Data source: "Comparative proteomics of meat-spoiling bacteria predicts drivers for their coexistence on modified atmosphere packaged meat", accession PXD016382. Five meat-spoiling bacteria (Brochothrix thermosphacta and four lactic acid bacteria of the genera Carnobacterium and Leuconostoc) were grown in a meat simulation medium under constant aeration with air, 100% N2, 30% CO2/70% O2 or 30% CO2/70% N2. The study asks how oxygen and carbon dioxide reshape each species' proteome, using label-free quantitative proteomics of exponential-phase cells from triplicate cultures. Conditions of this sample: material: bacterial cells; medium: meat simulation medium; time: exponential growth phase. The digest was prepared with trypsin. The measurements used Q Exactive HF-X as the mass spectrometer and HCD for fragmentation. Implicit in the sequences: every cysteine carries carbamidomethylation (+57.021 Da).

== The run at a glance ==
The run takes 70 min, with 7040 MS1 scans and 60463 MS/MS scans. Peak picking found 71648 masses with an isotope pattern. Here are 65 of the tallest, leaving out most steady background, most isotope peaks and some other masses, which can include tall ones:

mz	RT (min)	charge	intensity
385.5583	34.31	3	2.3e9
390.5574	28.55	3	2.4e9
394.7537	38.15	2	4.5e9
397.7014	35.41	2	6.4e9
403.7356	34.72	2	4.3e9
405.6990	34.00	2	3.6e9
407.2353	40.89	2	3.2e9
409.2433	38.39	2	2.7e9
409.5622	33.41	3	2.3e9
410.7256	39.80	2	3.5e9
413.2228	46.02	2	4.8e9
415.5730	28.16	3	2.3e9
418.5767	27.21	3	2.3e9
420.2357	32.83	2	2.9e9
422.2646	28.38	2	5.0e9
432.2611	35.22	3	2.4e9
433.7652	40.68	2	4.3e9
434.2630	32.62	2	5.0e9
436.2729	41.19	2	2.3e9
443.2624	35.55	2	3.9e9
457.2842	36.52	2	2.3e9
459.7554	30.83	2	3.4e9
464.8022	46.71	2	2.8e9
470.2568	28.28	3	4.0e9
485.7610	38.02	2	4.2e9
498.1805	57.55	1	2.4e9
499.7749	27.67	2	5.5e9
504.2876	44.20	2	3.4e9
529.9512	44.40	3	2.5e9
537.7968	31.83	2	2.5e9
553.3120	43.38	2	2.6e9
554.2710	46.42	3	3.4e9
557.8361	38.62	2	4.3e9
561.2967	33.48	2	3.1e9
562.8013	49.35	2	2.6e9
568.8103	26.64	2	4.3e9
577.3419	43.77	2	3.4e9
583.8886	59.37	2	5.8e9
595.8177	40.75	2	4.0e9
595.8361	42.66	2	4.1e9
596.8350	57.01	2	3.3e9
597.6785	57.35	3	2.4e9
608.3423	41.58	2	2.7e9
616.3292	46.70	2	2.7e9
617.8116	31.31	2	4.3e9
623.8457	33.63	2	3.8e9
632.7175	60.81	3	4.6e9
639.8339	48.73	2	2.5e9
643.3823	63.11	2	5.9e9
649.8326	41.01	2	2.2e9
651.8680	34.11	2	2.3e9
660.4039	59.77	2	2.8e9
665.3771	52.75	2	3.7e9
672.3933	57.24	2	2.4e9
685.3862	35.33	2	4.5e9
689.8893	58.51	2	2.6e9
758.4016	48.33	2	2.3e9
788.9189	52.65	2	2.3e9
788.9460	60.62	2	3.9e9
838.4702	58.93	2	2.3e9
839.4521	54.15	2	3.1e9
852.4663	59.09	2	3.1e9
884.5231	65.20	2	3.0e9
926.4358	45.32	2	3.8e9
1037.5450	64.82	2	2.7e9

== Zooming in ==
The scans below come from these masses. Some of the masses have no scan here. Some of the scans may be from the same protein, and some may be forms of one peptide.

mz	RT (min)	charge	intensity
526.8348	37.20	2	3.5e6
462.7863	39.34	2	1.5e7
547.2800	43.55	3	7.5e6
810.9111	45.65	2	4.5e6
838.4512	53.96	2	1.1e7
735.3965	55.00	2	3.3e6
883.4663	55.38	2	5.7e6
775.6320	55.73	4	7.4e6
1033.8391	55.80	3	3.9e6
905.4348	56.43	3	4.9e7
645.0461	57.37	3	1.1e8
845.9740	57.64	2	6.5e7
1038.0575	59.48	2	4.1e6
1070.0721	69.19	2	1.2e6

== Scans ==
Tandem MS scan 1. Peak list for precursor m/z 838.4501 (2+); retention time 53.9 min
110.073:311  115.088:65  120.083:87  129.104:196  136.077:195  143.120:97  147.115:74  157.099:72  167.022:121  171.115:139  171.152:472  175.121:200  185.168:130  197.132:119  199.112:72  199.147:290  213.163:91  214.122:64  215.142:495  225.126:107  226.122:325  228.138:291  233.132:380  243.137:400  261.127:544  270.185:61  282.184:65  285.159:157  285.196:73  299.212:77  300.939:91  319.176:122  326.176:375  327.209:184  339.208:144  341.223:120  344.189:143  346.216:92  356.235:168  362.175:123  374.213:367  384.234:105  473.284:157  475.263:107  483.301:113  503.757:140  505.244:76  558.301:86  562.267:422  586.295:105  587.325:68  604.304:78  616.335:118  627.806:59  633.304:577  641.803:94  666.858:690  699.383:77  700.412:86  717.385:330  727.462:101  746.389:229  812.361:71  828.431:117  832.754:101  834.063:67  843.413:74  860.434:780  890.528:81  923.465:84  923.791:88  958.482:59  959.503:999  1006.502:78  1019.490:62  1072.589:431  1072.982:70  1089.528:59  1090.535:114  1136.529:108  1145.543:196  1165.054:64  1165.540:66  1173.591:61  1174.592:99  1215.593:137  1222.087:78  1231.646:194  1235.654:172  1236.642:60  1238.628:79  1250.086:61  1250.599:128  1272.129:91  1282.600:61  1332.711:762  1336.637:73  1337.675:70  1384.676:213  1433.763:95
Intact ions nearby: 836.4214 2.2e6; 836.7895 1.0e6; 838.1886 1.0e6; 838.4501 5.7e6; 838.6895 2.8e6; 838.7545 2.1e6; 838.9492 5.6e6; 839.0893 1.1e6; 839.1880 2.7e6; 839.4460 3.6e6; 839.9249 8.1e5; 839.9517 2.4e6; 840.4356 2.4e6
Candidates:
  EITPYIVNLAGGEGSR: 0.99
From: Glutamate 5-kinase (proB, A0A1D2KX62)
Fragment ions:
mz,ion
959.503,y10
860.434,y9
1332.711,y13
666.858,y13^2+
633.304,y7
261.127,internal PY
215.142,a2
1072.589,y11
562.267,y6
243.137,b2
233.132,internal PY-CO
326.176,b3-H2O
374.213,internal PYI
717.385,b6
228.138,internal NL
746.389,y8
175.121,y1
136.077,imm(Y)
327.209,internal IVN
1235.654,y12
473.284,internal PYIV
344.189,b3
171.115,internal TP-CO
185.168,internal IV-CO
362.175,internal TPY
319.176,y3
475.263,internal ITPY
225.126,b2-H2O
586.295,b5-H2O
1433.763,y14
213.163,internal IV
700.412,internal PYIVNL
604.304,b5
699.383,b6-H2O
505.244,y5
843.413,y9-NH3
199.112,internal TP
587.325,internal PYIVN
214.122,internal VN

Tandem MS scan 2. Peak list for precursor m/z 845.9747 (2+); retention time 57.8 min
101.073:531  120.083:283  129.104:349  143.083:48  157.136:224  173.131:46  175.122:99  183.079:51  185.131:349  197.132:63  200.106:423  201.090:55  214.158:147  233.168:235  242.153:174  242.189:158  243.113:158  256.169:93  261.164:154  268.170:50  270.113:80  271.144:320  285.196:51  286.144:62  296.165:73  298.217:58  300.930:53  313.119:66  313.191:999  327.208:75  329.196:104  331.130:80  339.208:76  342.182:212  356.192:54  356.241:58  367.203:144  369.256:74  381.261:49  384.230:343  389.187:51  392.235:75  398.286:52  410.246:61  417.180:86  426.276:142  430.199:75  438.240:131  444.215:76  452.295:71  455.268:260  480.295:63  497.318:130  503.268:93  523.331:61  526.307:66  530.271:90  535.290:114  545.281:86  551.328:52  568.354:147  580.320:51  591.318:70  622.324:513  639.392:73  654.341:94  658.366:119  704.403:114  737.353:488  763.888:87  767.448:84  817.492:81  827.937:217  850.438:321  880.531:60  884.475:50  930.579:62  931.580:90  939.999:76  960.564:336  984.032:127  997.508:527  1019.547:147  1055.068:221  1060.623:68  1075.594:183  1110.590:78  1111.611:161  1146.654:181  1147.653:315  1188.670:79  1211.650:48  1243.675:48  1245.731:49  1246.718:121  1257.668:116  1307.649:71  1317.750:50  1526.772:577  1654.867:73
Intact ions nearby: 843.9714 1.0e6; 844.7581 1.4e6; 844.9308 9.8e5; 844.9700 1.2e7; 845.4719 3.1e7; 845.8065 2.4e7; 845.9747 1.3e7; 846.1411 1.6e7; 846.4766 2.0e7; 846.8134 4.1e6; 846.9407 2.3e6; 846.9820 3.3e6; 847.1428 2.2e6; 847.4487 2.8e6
Candidates:
  FLNQIDPGLLAQAYK: 0.90
From: Lipoprotein (metQ, A0A1D2LEG8)
Fragment ions:
mz,ion
101.073,imm(Q)
129.104,y1-H2O
960.564,y9
120.083,imm(F)
233.168,a2
1075.594,y10
261.164,b2
503.268,b4
1188.670,y11
580.320,y5
Probable co-eluting peptide: IGDSAVSELILTDTVR (2+, m/z 844.97): y1 175.122, b3 286.144, b5 444.215, y5 591.318, y6 704.403, y7 817.492, y8 930.579, y10 1146.654

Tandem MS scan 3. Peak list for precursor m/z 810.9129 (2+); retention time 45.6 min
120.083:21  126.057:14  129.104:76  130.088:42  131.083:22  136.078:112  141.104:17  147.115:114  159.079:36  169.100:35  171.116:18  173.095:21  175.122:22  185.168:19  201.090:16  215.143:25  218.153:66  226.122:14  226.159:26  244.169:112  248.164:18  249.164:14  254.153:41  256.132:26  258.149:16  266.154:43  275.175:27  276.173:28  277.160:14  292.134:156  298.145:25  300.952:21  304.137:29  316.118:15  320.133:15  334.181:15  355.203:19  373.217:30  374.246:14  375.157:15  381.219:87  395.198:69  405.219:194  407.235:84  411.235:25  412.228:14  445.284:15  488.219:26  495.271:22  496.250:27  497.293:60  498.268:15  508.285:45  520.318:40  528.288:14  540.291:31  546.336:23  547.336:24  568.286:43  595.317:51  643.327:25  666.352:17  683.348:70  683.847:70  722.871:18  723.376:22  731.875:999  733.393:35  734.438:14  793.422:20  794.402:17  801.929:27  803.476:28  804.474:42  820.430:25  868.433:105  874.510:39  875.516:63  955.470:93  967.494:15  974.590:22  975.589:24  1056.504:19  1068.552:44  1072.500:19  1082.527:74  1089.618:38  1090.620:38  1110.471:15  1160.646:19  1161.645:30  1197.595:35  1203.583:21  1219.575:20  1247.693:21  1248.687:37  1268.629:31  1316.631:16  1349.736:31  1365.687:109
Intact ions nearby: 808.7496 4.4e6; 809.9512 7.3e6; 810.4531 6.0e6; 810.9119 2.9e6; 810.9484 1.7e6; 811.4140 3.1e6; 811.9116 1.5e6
Candidates:
  SAPPAELSPQFDYAK: 0.99
From: a variant or close relative of 5'-3' exonuclease (exnP, A0A2X0QF87)
Fragment ions:
mz,ion
731.875,y13^2+
147.115,y1
136.078,imm(Y)
1365.687,y12
868.433,y7
955.470,y8
381.219,y3
129.104,y1-H2O
683.847,y12^2+ M+1
683.348,y12^2+
395.198,internal PPAE
218.153,y2
595.317,internal PPAELS
508.285,internal PPAEL
1068.552,y9
266.154,internal APP
130.088,y1-NH3
159.079,b2
1197.595,y10
169.100,internal AP
1268.629,y11
496.250,y4
256.132,b3
488.219,internal PQFD
298.145,internal PAE
131.083,a2
723.376,y13-H2O^2+ M+1
120.083,imm(F)
173.095,internal AE-CO
722.871,y13-H2O^2+
141.104,internal AP-CO
666.352,b7
201.090,internal AE
226.122,internal PQ
Probable co-eluting peptide: GTITSADVAASVTAVQK (2+, m/z 809.95): y2 275.175, y3 374.246, y4 445.284, y5 546.336, y8 803.476, y9 874.510

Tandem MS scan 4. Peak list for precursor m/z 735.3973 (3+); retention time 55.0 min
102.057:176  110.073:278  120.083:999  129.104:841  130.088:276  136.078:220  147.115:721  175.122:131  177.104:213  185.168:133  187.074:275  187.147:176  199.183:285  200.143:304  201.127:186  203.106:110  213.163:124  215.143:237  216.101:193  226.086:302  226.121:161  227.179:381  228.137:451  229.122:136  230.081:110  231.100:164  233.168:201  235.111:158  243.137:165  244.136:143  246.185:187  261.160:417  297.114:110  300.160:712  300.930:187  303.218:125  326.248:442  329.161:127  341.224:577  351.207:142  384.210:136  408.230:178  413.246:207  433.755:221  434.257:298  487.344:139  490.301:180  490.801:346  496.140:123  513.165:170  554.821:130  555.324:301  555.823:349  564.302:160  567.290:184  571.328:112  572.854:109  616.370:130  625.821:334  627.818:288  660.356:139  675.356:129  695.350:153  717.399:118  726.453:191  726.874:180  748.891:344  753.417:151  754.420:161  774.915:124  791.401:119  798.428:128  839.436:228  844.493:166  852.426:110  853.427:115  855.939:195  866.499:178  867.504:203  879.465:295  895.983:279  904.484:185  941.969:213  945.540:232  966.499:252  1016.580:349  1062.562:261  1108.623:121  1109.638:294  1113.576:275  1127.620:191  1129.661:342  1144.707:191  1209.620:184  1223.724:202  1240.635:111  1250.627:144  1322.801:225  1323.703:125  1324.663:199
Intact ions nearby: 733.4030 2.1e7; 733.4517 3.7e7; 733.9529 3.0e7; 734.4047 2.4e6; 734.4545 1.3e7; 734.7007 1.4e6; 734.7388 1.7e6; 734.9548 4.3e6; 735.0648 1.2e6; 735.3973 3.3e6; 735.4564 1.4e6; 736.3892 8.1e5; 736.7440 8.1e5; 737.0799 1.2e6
Candidates:
  DALILEDSDSPYANIVAIRK as its M+1 isotope: 0.90
From: Lipoprotein (metQ, A0A1D2LEG8)
Fragment ions:
mz,ion
129.104,y1-H2O
147.115,y1
300.160,b3
200.143,y3-NH3^2+
895.983,y16^2+
130.088,y1-NH3
187.074,b2
839.436,y15^2+
136.078,imm(Y)
413.246,b4
1144.707,y10
102.057,imm(E)
487.344,y4
616.370,y11^2+
303.218,y2
774.915,y14^2+
717.399,y13^2+
572.854,y10^2+

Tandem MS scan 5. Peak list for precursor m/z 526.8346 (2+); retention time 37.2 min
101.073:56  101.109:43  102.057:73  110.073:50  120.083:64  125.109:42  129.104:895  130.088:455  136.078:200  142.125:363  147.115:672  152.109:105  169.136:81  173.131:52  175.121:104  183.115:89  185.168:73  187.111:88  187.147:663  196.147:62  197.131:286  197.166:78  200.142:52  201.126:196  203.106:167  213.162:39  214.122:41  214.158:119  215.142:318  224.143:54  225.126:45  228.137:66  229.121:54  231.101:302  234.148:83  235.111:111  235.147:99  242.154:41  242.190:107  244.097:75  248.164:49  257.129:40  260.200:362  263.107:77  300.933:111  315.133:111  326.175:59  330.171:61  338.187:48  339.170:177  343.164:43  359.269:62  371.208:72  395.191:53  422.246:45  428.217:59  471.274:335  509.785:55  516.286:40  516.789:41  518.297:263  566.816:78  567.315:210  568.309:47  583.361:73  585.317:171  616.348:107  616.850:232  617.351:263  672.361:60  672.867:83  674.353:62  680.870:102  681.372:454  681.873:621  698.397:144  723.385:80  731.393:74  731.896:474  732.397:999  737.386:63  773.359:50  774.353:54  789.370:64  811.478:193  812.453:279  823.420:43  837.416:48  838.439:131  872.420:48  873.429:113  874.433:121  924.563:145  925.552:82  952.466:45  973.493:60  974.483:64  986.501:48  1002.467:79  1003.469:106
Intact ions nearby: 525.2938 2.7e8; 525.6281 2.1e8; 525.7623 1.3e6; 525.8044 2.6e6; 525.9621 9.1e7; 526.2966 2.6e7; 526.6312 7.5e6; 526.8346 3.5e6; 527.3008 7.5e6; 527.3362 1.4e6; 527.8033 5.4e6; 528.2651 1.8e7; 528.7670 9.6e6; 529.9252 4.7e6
Candidates:
  KLIDVLHSK: 0.90
From: Lipoprotein (metQ, A0A1D2LEG8)
Fragment ions:
mz,ion
129.104,y1-H2O
147.115,y1
130.088,y1-NH3
681.372,y6-NH3
811.478,y7
924.563,y8
698.397,y6
242.190,b2
234.148,y2
583.361,y5
371.208,y3
110.073,imm(H)
101.109,a1

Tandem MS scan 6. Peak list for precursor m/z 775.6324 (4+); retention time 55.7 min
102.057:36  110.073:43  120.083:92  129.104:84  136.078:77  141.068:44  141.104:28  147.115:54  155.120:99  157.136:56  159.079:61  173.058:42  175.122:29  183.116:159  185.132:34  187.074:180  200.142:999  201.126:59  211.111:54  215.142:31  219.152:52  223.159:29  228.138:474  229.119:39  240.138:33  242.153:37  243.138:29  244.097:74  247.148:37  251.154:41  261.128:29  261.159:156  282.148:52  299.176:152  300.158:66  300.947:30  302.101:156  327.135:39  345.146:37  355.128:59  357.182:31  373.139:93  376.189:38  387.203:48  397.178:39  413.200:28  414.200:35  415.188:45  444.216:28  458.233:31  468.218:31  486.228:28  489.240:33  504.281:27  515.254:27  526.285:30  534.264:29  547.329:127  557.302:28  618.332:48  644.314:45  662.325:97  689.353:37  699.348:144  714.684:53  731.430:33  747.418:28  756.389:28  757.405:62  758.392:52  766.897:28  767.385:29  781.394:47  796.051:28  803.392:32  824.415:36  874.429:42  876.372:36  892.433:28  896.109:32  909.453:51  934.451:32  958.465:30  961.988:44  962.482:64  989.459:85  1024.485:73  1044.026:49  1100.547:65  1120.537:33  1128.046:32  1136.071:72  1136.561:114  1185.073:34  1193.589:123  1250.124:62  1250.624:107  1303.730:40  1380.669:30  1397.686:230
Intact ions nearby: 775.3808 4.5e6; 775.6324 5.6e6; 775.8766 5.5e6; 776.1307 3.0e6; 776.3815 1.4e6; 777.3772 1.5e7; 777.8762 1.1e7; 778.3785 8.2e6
Candidates:
  NLADGELDANYFQHIPYLDQYNKDNK as its M+1 isotope: 0.99
From: Lipoprotein (metQ, A0A1D2LEG8)
Fragment ions:
mz,ion
200.142,a2
228.138,b2
1397.686,y11
187.074,internal AD
302.101,internal DGE
261.159,y2
299.176,b3
699.348,y11^2+
1193.589,y19^2+
1250.624,y20^2+ M+1
373.139,internal ADGE
120.083,imm(F)
129.104,y1-H2O
136.078,imm(Y)
244.097,internal DQ
1024.485,y8
1136.071,y18^2+
300.158,internal LAD
1100.547,y17^2+
962.482,y15^2+ M+1
1250.124,y20^2+
159.079,internal AD-CO
201.126,internal LD-CO
157.136,internal LA-CO
211.111,b2-NH3
147.115,y1
282.148,b3-NH3
909.453,y7
618.332,y5
781.394,y6
415.188,internal DGEL
961.988,y15^2+
110.073,imm(H)
173.058,internal DG
251.154,internal HI
397.178,b4-NH3
229.119,internal LD
376.189,y3
102.057,imm(E)
824.415,y13^2+
414.200,b4
1185.073,y19-NH3^2+
185.132,internal LA
489.240,internal PYLD
1120.537,y9-NH3
215.142,internal EL-CO
357.182,internal LDQ
526.285,internal FQHI
1380.669,y11-NH3
261.128,internal PY
223.159,internal HI-CO
243.138,internal EL
892.433,y7-NH3
413.200,internal FQH
796.051,y19^3+
504.281,y4

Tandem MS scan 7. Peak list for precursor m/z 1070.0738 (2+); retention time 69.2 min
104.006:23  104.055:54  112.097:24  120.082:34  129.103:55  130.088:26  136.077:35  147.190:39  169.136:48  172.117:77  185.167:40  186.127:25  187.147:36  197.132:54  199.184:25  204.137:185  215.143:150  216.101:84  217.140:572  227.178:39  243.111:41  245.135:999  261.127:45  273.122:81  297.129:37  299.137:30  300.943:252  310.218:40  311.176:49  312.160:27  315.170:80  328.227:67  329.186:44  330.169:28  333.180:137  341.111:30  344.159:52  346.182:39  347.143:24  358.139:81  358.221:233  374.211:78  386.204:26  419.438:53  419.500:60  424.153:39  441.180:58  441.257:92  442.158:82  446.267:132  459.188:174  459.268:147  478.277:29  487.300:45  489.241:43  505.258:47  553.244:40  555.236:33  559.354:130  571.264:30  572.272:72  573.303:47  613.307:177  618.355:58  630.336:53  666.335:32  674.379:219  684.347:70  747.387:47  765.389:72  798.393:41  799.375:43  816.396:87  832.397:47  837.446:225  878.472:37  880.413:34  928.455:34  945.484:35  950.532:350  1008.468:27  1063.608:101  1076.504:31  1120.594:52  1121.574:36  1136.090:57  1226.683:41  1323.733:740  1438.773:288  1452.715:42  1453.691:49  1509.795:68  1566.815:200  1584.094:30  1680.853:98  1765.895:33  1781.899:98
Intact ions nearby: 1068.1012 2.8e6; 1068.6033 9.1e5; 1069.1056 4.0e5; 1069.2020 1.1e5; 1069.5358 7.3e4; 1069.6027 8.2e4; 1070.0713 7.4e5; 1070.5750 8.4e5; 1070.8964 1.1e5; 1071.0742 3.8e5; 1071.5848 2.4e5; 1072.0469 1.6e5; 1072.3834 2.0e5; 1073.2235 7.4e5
Candidates:
  MLITNGADPYILYDLLEGK: 0.99
From: Glutamate 5-kinase (proB, A0A1D2KX62)
Fragment ions:
mz,ion
245.135,b2
1323.733,y11
217.140,a2
950.532,y8
1438.773,y12
358.221,b3
837.446,y7
674.379,y6
1566.815,y14
204.137,y2
613.307,b6-NH3
215.143,internal IT
459.268,b4
333.180,y3
446.267,y4
559.354,y5
1063.608,y9
1781.899,y16
1680.853,y15
441.257,b4-H2O
816.396,b8
216.101,internal TN
273.122,internal TNG
358.139,internal NGAD
315.170,y3-H2O
374.211,internal PYI
765.389,internal PYILYD
684.347,b7-NH3
1509.795,y13
328.227,internal LIT
129.103,y1-H2O
104.055,imm(M)
197.132,internal IT-H2O
630.336,b6
344.159,internal TNGA
311.176,internal ITN-H2O
573.303,b5
261.127,internal PY
487.300,internal PYIL
329.186,internal ITN
799.375,b8-NH3
489.241,internal DPYI
243.111,internal NGA
1226.683,y10
798.393,b8-H2O
310.218,internal LIT-H2O
227.178,internal LI
187.147,internal IT-CO
136.077,imm(Y)
1076.504,b10
130.088,y1-NH3
386.204,internal ITNG
186.127,y2-H2O
199.184,internal LI-CO

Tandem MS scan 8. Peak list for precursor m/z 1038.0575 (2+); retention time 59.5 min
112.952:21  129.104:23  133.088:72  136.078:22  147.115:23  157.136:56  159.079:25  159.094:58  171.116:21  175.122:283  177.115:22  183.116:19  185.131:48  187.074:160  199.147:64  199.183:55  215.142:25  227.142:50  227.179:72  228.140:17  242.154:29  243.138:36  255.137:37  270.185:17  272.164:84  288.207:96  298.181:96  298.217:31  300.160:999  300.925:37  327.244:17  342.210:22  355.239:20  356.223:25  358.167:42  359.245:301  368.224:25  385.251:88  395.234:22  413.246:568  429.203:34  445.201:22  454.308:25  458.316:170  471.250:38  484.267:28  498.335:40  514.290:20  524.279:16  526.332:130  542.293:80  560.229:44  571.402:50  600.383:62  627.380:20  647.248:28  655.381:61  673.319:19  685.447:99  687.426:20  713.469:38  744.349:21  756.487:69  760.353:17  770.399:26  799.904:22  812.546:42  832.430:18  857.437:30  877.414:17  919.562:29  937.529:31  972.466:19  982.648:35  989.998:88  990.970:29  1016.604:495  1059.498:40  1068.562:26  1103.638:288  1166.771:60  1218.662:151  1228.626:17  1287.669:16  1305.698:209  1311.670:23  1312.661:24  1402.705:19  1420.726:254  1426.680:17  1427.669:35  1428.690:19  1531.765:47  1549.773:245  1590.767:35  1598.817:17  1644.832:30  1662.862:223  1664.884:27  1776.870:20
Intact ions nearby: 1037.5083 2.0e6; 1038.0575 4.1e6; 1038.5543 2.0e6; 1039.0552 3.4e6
Candidates:
  DALILEDSDSPYANIVAIR: 0.90
From: Lipoprotein (metQ, A0A1D2LEG8)
Fragment ions:
mz,ion
300.160,b3
413.246,b4
1016.604,y9
359.245,y3
1103.638,y10
175.122,y1
1420.726,y13
1549.773,y14
1662.862,y15
1305.698,y12
458.316,y4
187.074,b2
1218.662,y11
526.332,b5
685.447,y6
288.207,y2
385.251,a4
272.164,a3
227.179,internal LI
756.487,y7
655.381,b6
157.136,internal AL-CO
199.183,internal LI-CO
571.402,y5
185.131,internal AL
1531.765,y14-H2O
358.167,internal LED
1059.498,b10
498.335,a5
471.250,internal ILED
243.138,internal LE
298.217,internal ALI
857.437,b8
770.399,b7
356.223,internal ILE
215.142,internal LE-CO
159.079,a2
395.234,b4-H2O
445.201,internal LEDS
136.078,imm(Y)
171.116,internal VA
627.380,a6
1402.705,y13-H2O
972.466,b9
228.140,internal NI

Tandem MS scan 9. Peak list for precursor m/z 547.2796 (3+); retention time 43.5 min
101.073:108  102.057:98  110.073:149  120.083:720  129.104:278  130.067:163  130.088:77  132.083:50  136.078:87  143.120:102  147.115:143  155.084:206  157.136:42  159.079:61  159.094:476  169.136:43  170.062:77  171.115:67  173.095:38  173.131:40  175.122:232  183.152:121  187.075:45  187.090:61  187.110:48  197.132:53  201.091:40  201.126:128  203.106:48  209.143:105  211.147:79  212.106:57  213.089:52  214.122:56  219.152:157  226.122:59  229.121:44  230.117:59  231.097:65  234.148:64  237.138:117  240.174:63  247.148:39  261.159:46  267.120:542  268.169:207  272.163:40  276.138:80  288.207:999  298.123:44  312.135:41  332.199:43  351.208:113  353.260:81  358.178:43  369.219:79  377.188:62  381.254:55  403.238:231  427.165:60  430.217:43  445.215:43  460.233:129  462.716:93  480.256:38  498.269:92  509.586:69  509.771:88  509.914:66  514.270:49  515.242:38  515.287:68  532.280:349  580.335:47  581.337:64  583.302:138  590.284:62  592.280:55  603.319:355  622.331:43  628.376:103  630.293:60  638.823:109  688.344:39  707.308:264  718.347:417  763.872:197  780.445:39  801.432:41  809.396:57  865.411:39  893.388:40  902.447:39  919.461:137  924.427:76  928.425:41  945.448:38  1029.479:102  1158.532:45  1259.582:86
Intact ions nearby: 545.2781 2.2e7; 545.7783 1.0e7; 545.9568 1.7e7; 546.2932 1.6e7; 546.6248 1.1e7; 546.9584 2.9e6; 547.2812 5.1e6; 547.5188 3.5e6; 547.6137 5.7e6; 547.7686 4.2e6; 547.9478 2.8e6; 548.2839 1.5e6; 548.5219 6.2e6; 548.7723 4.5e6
Candidates: not identified

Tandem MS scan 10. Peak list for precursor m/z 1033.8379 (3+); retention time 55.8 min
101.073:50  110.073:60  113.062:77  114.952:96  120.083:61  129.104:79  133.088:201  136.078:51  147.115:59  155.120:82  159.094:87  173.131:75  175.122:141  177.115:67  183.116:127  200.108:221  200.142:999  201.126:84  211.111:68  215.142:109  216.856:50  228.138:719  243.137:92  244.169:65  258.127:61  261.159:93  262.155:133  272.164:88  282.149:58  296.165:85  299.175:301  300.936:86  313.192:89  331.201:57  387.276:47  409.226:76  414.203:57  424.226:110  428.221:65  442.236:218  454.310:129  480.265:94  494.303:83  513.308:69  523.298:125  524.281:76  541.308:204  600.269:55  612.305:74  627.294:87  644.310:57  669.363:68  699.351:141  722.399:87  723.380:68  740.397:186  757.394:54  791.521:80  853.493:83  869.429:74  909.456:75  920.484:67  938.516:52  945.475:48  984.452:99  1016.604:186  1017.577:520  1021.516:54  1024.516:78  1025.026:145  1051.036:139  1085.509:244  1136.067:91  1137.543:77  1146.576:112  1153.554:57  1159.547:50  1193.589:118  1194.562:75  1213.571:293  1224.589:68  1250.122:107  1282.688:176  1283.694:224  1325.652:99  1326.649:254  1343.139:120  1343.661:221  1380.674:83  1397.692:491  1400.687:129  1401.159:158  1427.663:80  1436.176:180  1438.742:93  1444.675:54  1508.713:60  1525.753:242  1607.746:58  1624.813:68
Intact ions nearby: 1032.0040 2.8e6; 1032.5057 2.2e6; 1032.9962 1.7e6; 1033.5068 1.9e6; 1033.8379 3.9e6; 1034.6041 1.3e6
Candidates:
  NLADGELDANYFQHIPYLDQYNKDNK as its M+1 isotope: 0.90
From: Lipoprotein (metQ, A0A1D2LEG8)
Fragment ions:
mz,ion
200.142,a2
228.138,b2
1397.692,y11
299.175,b3
1436.176,y24^2+
699.351,y11^2+
1343.139,y22^2+
1193.589,y19^2+
1250.122,y20^2+
261.159,y2
1136.067,y18^2+
1380.674,y11-NH3
1427.663,y24-NH3^2+
129.104,y1-H2O
909.456,y7
211.111,b2-NH3
120.083,imm(F)
110.073,imm(H)
147.115,y1
282.149,b3-NH3
414.203,b4
600.269,b6
136.078,imm(Y)
101.073,imm(Q)
1159.547,b20^2+

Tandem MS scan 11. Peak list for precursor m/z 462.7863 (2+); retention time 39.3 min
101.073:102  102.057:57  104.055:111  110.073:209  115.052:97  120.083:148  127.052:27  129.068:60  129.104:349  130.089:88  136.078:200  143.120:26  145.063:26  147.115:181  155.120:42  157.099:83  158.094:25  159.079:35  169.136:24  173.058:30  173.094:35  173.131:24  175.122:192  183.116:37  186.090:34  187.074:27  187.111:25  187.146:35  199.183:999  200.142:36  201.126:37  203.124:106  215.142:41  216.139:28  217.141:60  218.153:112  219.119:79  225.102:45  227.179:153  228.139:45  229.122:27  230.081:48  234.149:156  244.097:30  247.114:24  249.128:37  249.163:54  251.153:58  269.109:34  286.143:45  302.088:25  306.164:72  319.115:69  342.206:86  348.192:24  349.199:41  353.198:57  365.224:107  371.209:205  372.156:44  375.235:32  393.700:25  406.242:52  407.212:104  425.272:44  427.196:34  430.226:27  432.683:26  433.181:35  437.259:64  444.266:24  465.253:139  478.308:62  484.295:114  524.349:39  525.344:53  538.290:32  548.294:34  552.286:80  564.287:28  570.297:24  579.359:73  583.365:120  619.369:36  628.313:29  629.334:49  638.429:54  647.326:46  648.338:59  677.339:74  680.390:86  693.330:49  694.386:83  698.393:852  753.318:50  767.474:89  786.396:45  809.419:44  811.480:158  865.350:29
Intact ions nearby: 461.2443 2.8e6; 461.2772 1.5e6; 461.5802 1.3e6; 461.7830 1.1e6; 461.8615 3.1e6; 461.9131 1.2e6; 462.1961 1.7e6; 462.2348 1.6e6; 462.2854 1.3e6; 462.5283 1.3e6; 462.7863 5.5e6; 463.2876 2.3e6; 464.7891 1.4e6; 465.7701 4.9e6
Relative to scan 5, this peptide measures about 128.10 Da lighter. The peaks in common include that scan's y1, y2, y3, y5, y6 and y7.
Candidates:
  LIDVLHSK: 0.99
From: Lipoprotein (metQ, A0A1D2LEG8)
Fragment ions:
mz,ion
199.183,a2
698.393,y6
129.104,y1-H2O
110.073,imm(H)
371.209,y3
147.115,y1
811.480,y7
234.149,y2
227.179,b2
465.253,internal DVLH
583.365,y5
484.295,y4
130.089,y1-NH3
342.206,b3
437.259,internal VLHS
251.153,internal LH
353.198,y3-H2O
406.242,y7^2+
225.102,internal HS
201.126,internal ID-CO
216.139,y2-H2O
229.122,internal ID
Probable co-eluting peptide: GGDDTLFAK (2+, m/z 462.24): b2 115.052, y2 218.153, b3 230.081, y3 365.224, y4 478.308, y5 579.359, y6 694.386, y7 809.419

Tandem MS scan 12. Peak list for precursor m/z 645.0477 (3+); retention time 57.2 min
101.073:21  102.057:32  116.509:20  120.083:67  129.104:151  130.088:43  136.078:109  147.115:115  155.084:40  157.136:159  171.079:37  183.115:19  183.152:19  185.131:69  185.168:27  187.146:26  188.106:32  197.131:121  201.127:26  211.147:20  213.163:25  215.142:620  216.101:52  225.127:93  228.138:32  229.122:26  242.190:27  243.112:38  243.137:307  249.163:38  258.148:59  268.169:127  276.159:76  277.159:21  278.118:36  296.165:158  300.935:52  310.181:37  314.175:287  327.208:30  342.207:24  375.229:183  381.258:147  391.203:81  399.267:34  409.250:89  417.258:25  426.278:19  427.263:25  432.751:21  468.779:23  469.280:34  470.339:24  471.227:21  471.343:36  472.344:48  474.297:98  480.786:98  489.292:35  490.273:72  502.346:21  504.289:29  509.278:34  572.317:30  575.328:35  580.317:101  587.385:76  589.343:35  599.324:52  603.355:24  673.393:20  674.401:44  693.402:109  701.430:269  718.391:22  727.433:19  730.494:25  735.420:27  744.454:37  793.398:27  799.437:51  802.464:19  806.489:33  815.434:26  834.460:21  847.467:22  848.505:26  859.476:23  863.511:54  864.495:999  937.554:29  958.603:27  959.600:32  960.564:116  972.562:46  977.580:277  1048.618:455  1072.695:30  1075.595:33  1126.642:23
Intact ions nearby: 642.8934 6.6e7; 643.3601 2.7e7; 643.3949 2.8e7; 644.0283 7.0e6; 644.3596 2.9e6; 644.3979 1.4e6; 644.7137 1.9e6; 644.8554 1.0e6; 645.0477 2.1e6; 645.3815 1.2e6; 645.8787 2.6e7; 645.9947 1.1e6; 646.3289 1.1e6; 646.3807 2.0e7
Candidates:
  LKFLNQIDPGLLAQAYK as its M+1 isotope: 0.90
From: Lipoprotein (metQ, A0A1D2LEG8)
Fragment ions:
mz,ion
129.104,y1-H2O
960.564,y9
147.115,y1
693.402,y6
136.078,imm(Y)
580.317,y5
480.786,y9^2+
120.083,imm(F)
863.511,y8
972.562,b8
130.088,y1-NH3
744.454,b6
310.181,y2
509.278,y4
1075.595,y10
806.489,y7
242.190,b2
1126.642,b10
502.346,b4
101.073,imm(Q)

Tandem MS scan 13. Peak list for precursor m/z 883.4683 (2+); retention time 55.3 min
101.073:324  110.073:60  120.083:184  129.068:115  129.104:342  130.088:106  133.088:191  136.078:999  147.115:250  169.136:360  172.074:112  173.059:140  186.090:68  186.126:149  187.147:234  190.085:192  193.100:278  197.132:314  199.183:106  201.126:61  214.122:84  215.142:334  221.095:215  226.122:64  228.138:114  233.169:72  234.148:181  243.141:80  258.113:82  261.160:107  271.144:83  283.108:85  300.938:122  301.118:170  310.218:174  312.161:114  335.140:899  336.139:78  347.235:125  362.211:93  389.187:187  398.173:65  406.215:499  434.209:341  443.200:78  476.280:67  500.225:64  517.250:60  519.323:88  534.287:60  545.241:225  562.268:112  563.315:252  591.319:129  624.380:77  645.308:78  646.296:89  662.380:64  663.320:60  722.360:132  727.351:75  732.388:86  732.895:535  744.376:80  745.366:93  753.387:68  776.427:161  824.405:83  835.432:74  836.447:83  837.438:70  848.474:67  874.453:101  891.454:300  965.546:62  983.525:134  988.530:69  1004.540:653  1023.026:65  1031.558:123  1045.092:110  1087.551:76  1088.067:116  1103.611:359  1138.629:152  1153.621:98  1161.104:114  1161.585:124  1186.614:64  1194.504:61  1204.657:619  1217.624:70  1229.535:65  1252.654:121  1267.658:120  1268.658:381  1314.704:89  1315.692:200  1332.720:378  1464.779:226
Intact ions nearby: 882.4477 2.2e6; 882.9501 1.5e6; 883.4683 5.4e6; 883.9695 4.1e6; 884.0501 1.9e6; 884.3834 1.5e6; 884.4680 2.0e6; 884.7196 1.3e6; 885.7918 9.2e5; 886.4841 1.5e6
Candidates:
  YGNVQTVIDNVSELSK: 0.99
From: 5'-3' exonuclease (exnP, A0A2X0QF87)
Fragment ions:
mz,ion
136.078,imm(Y)
335.140,b3
1004.540,y9
1204.657,y11
406.215,a4
1332.720,y12
1103.611,y10
129.104,y1-H2O
434.209,b4
101.073,imm(Q)
891.454,y8
193.100,a2
563.315,y5
147.115,y1
545.241,b5-NH3
221.095,b2
1315.692,y12-NH3
234.148,y2
776.427,y7
186.126,internal NV-CO
347.235,y3
228.138,internal VQ
172.074,internal GN
562.268,b5
130.088,y1-NH3
874.453,precursor-H2O^2+
745.366,b7-NH3
1314.704,y12-H2O
646.296,b6-NH3
214.122,internal NV
271.144,internal GNV
744.376,b7-H2O
645.308,b6-H2O
476.280,y4
662.380,y6
201.126,internal TV
663.320,b6

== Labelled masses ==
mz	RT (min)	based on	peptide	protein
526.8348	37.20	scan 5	KLIDVLHSK	metQ
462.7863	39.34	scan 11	LIDVLHSK	metQ
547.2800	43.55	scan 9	unknown	-
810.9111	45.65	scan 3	SAPPAELSPQFDYAK	a variant or close relative of exnP
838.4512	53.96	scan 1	EITPYIVNLAGGEGSR	proB
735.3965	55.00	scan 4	DALILEDSDSPYANIVAIRK as its M+1 isotope	metQ
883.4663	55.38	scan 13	YGNVQTVIDNVSELSK	exnP
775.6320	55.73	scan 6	NLADGELDANYFQHIPYLDQYNKDNK as its M+1 isotope	metQ
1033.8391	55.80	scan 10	NLADGELDANYFQHIPYLDQYNKDNK as its M+1 isotope	metQ
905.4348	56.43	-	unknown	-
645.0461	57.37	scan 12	LKFLNQIDPGLLAQAYK as its M+1 isotope	metQ
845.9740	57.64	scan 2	FLNQIDPGLLAQAYK	metQ
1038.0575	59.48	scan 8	DALILEDSDSPYANIVAIR	metQ
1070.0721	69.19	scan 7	MLITNGADPYILYDLLEGK	proB

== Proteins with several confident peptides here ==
- Scans 1 and 7: 2 peptides of Glutamate 5-kinase (proB, A0A1D2KX62). These scans cover residues 201-216 and 239-257 of its 266 residues.
- Scans 2, 4, 5, 6, 8, 10, 11 and 12: 7 peptides of Lipoprotein (metQ, A0A1D2LEG8). These scans cover residues 73-98, 176-192, 216-235 and 245-253 of its 271 residues.
- Scans 3 and 13: 2 peptides of 5'-3' exonuclease (exnP, A0A2X0QF87) or of its close relatives.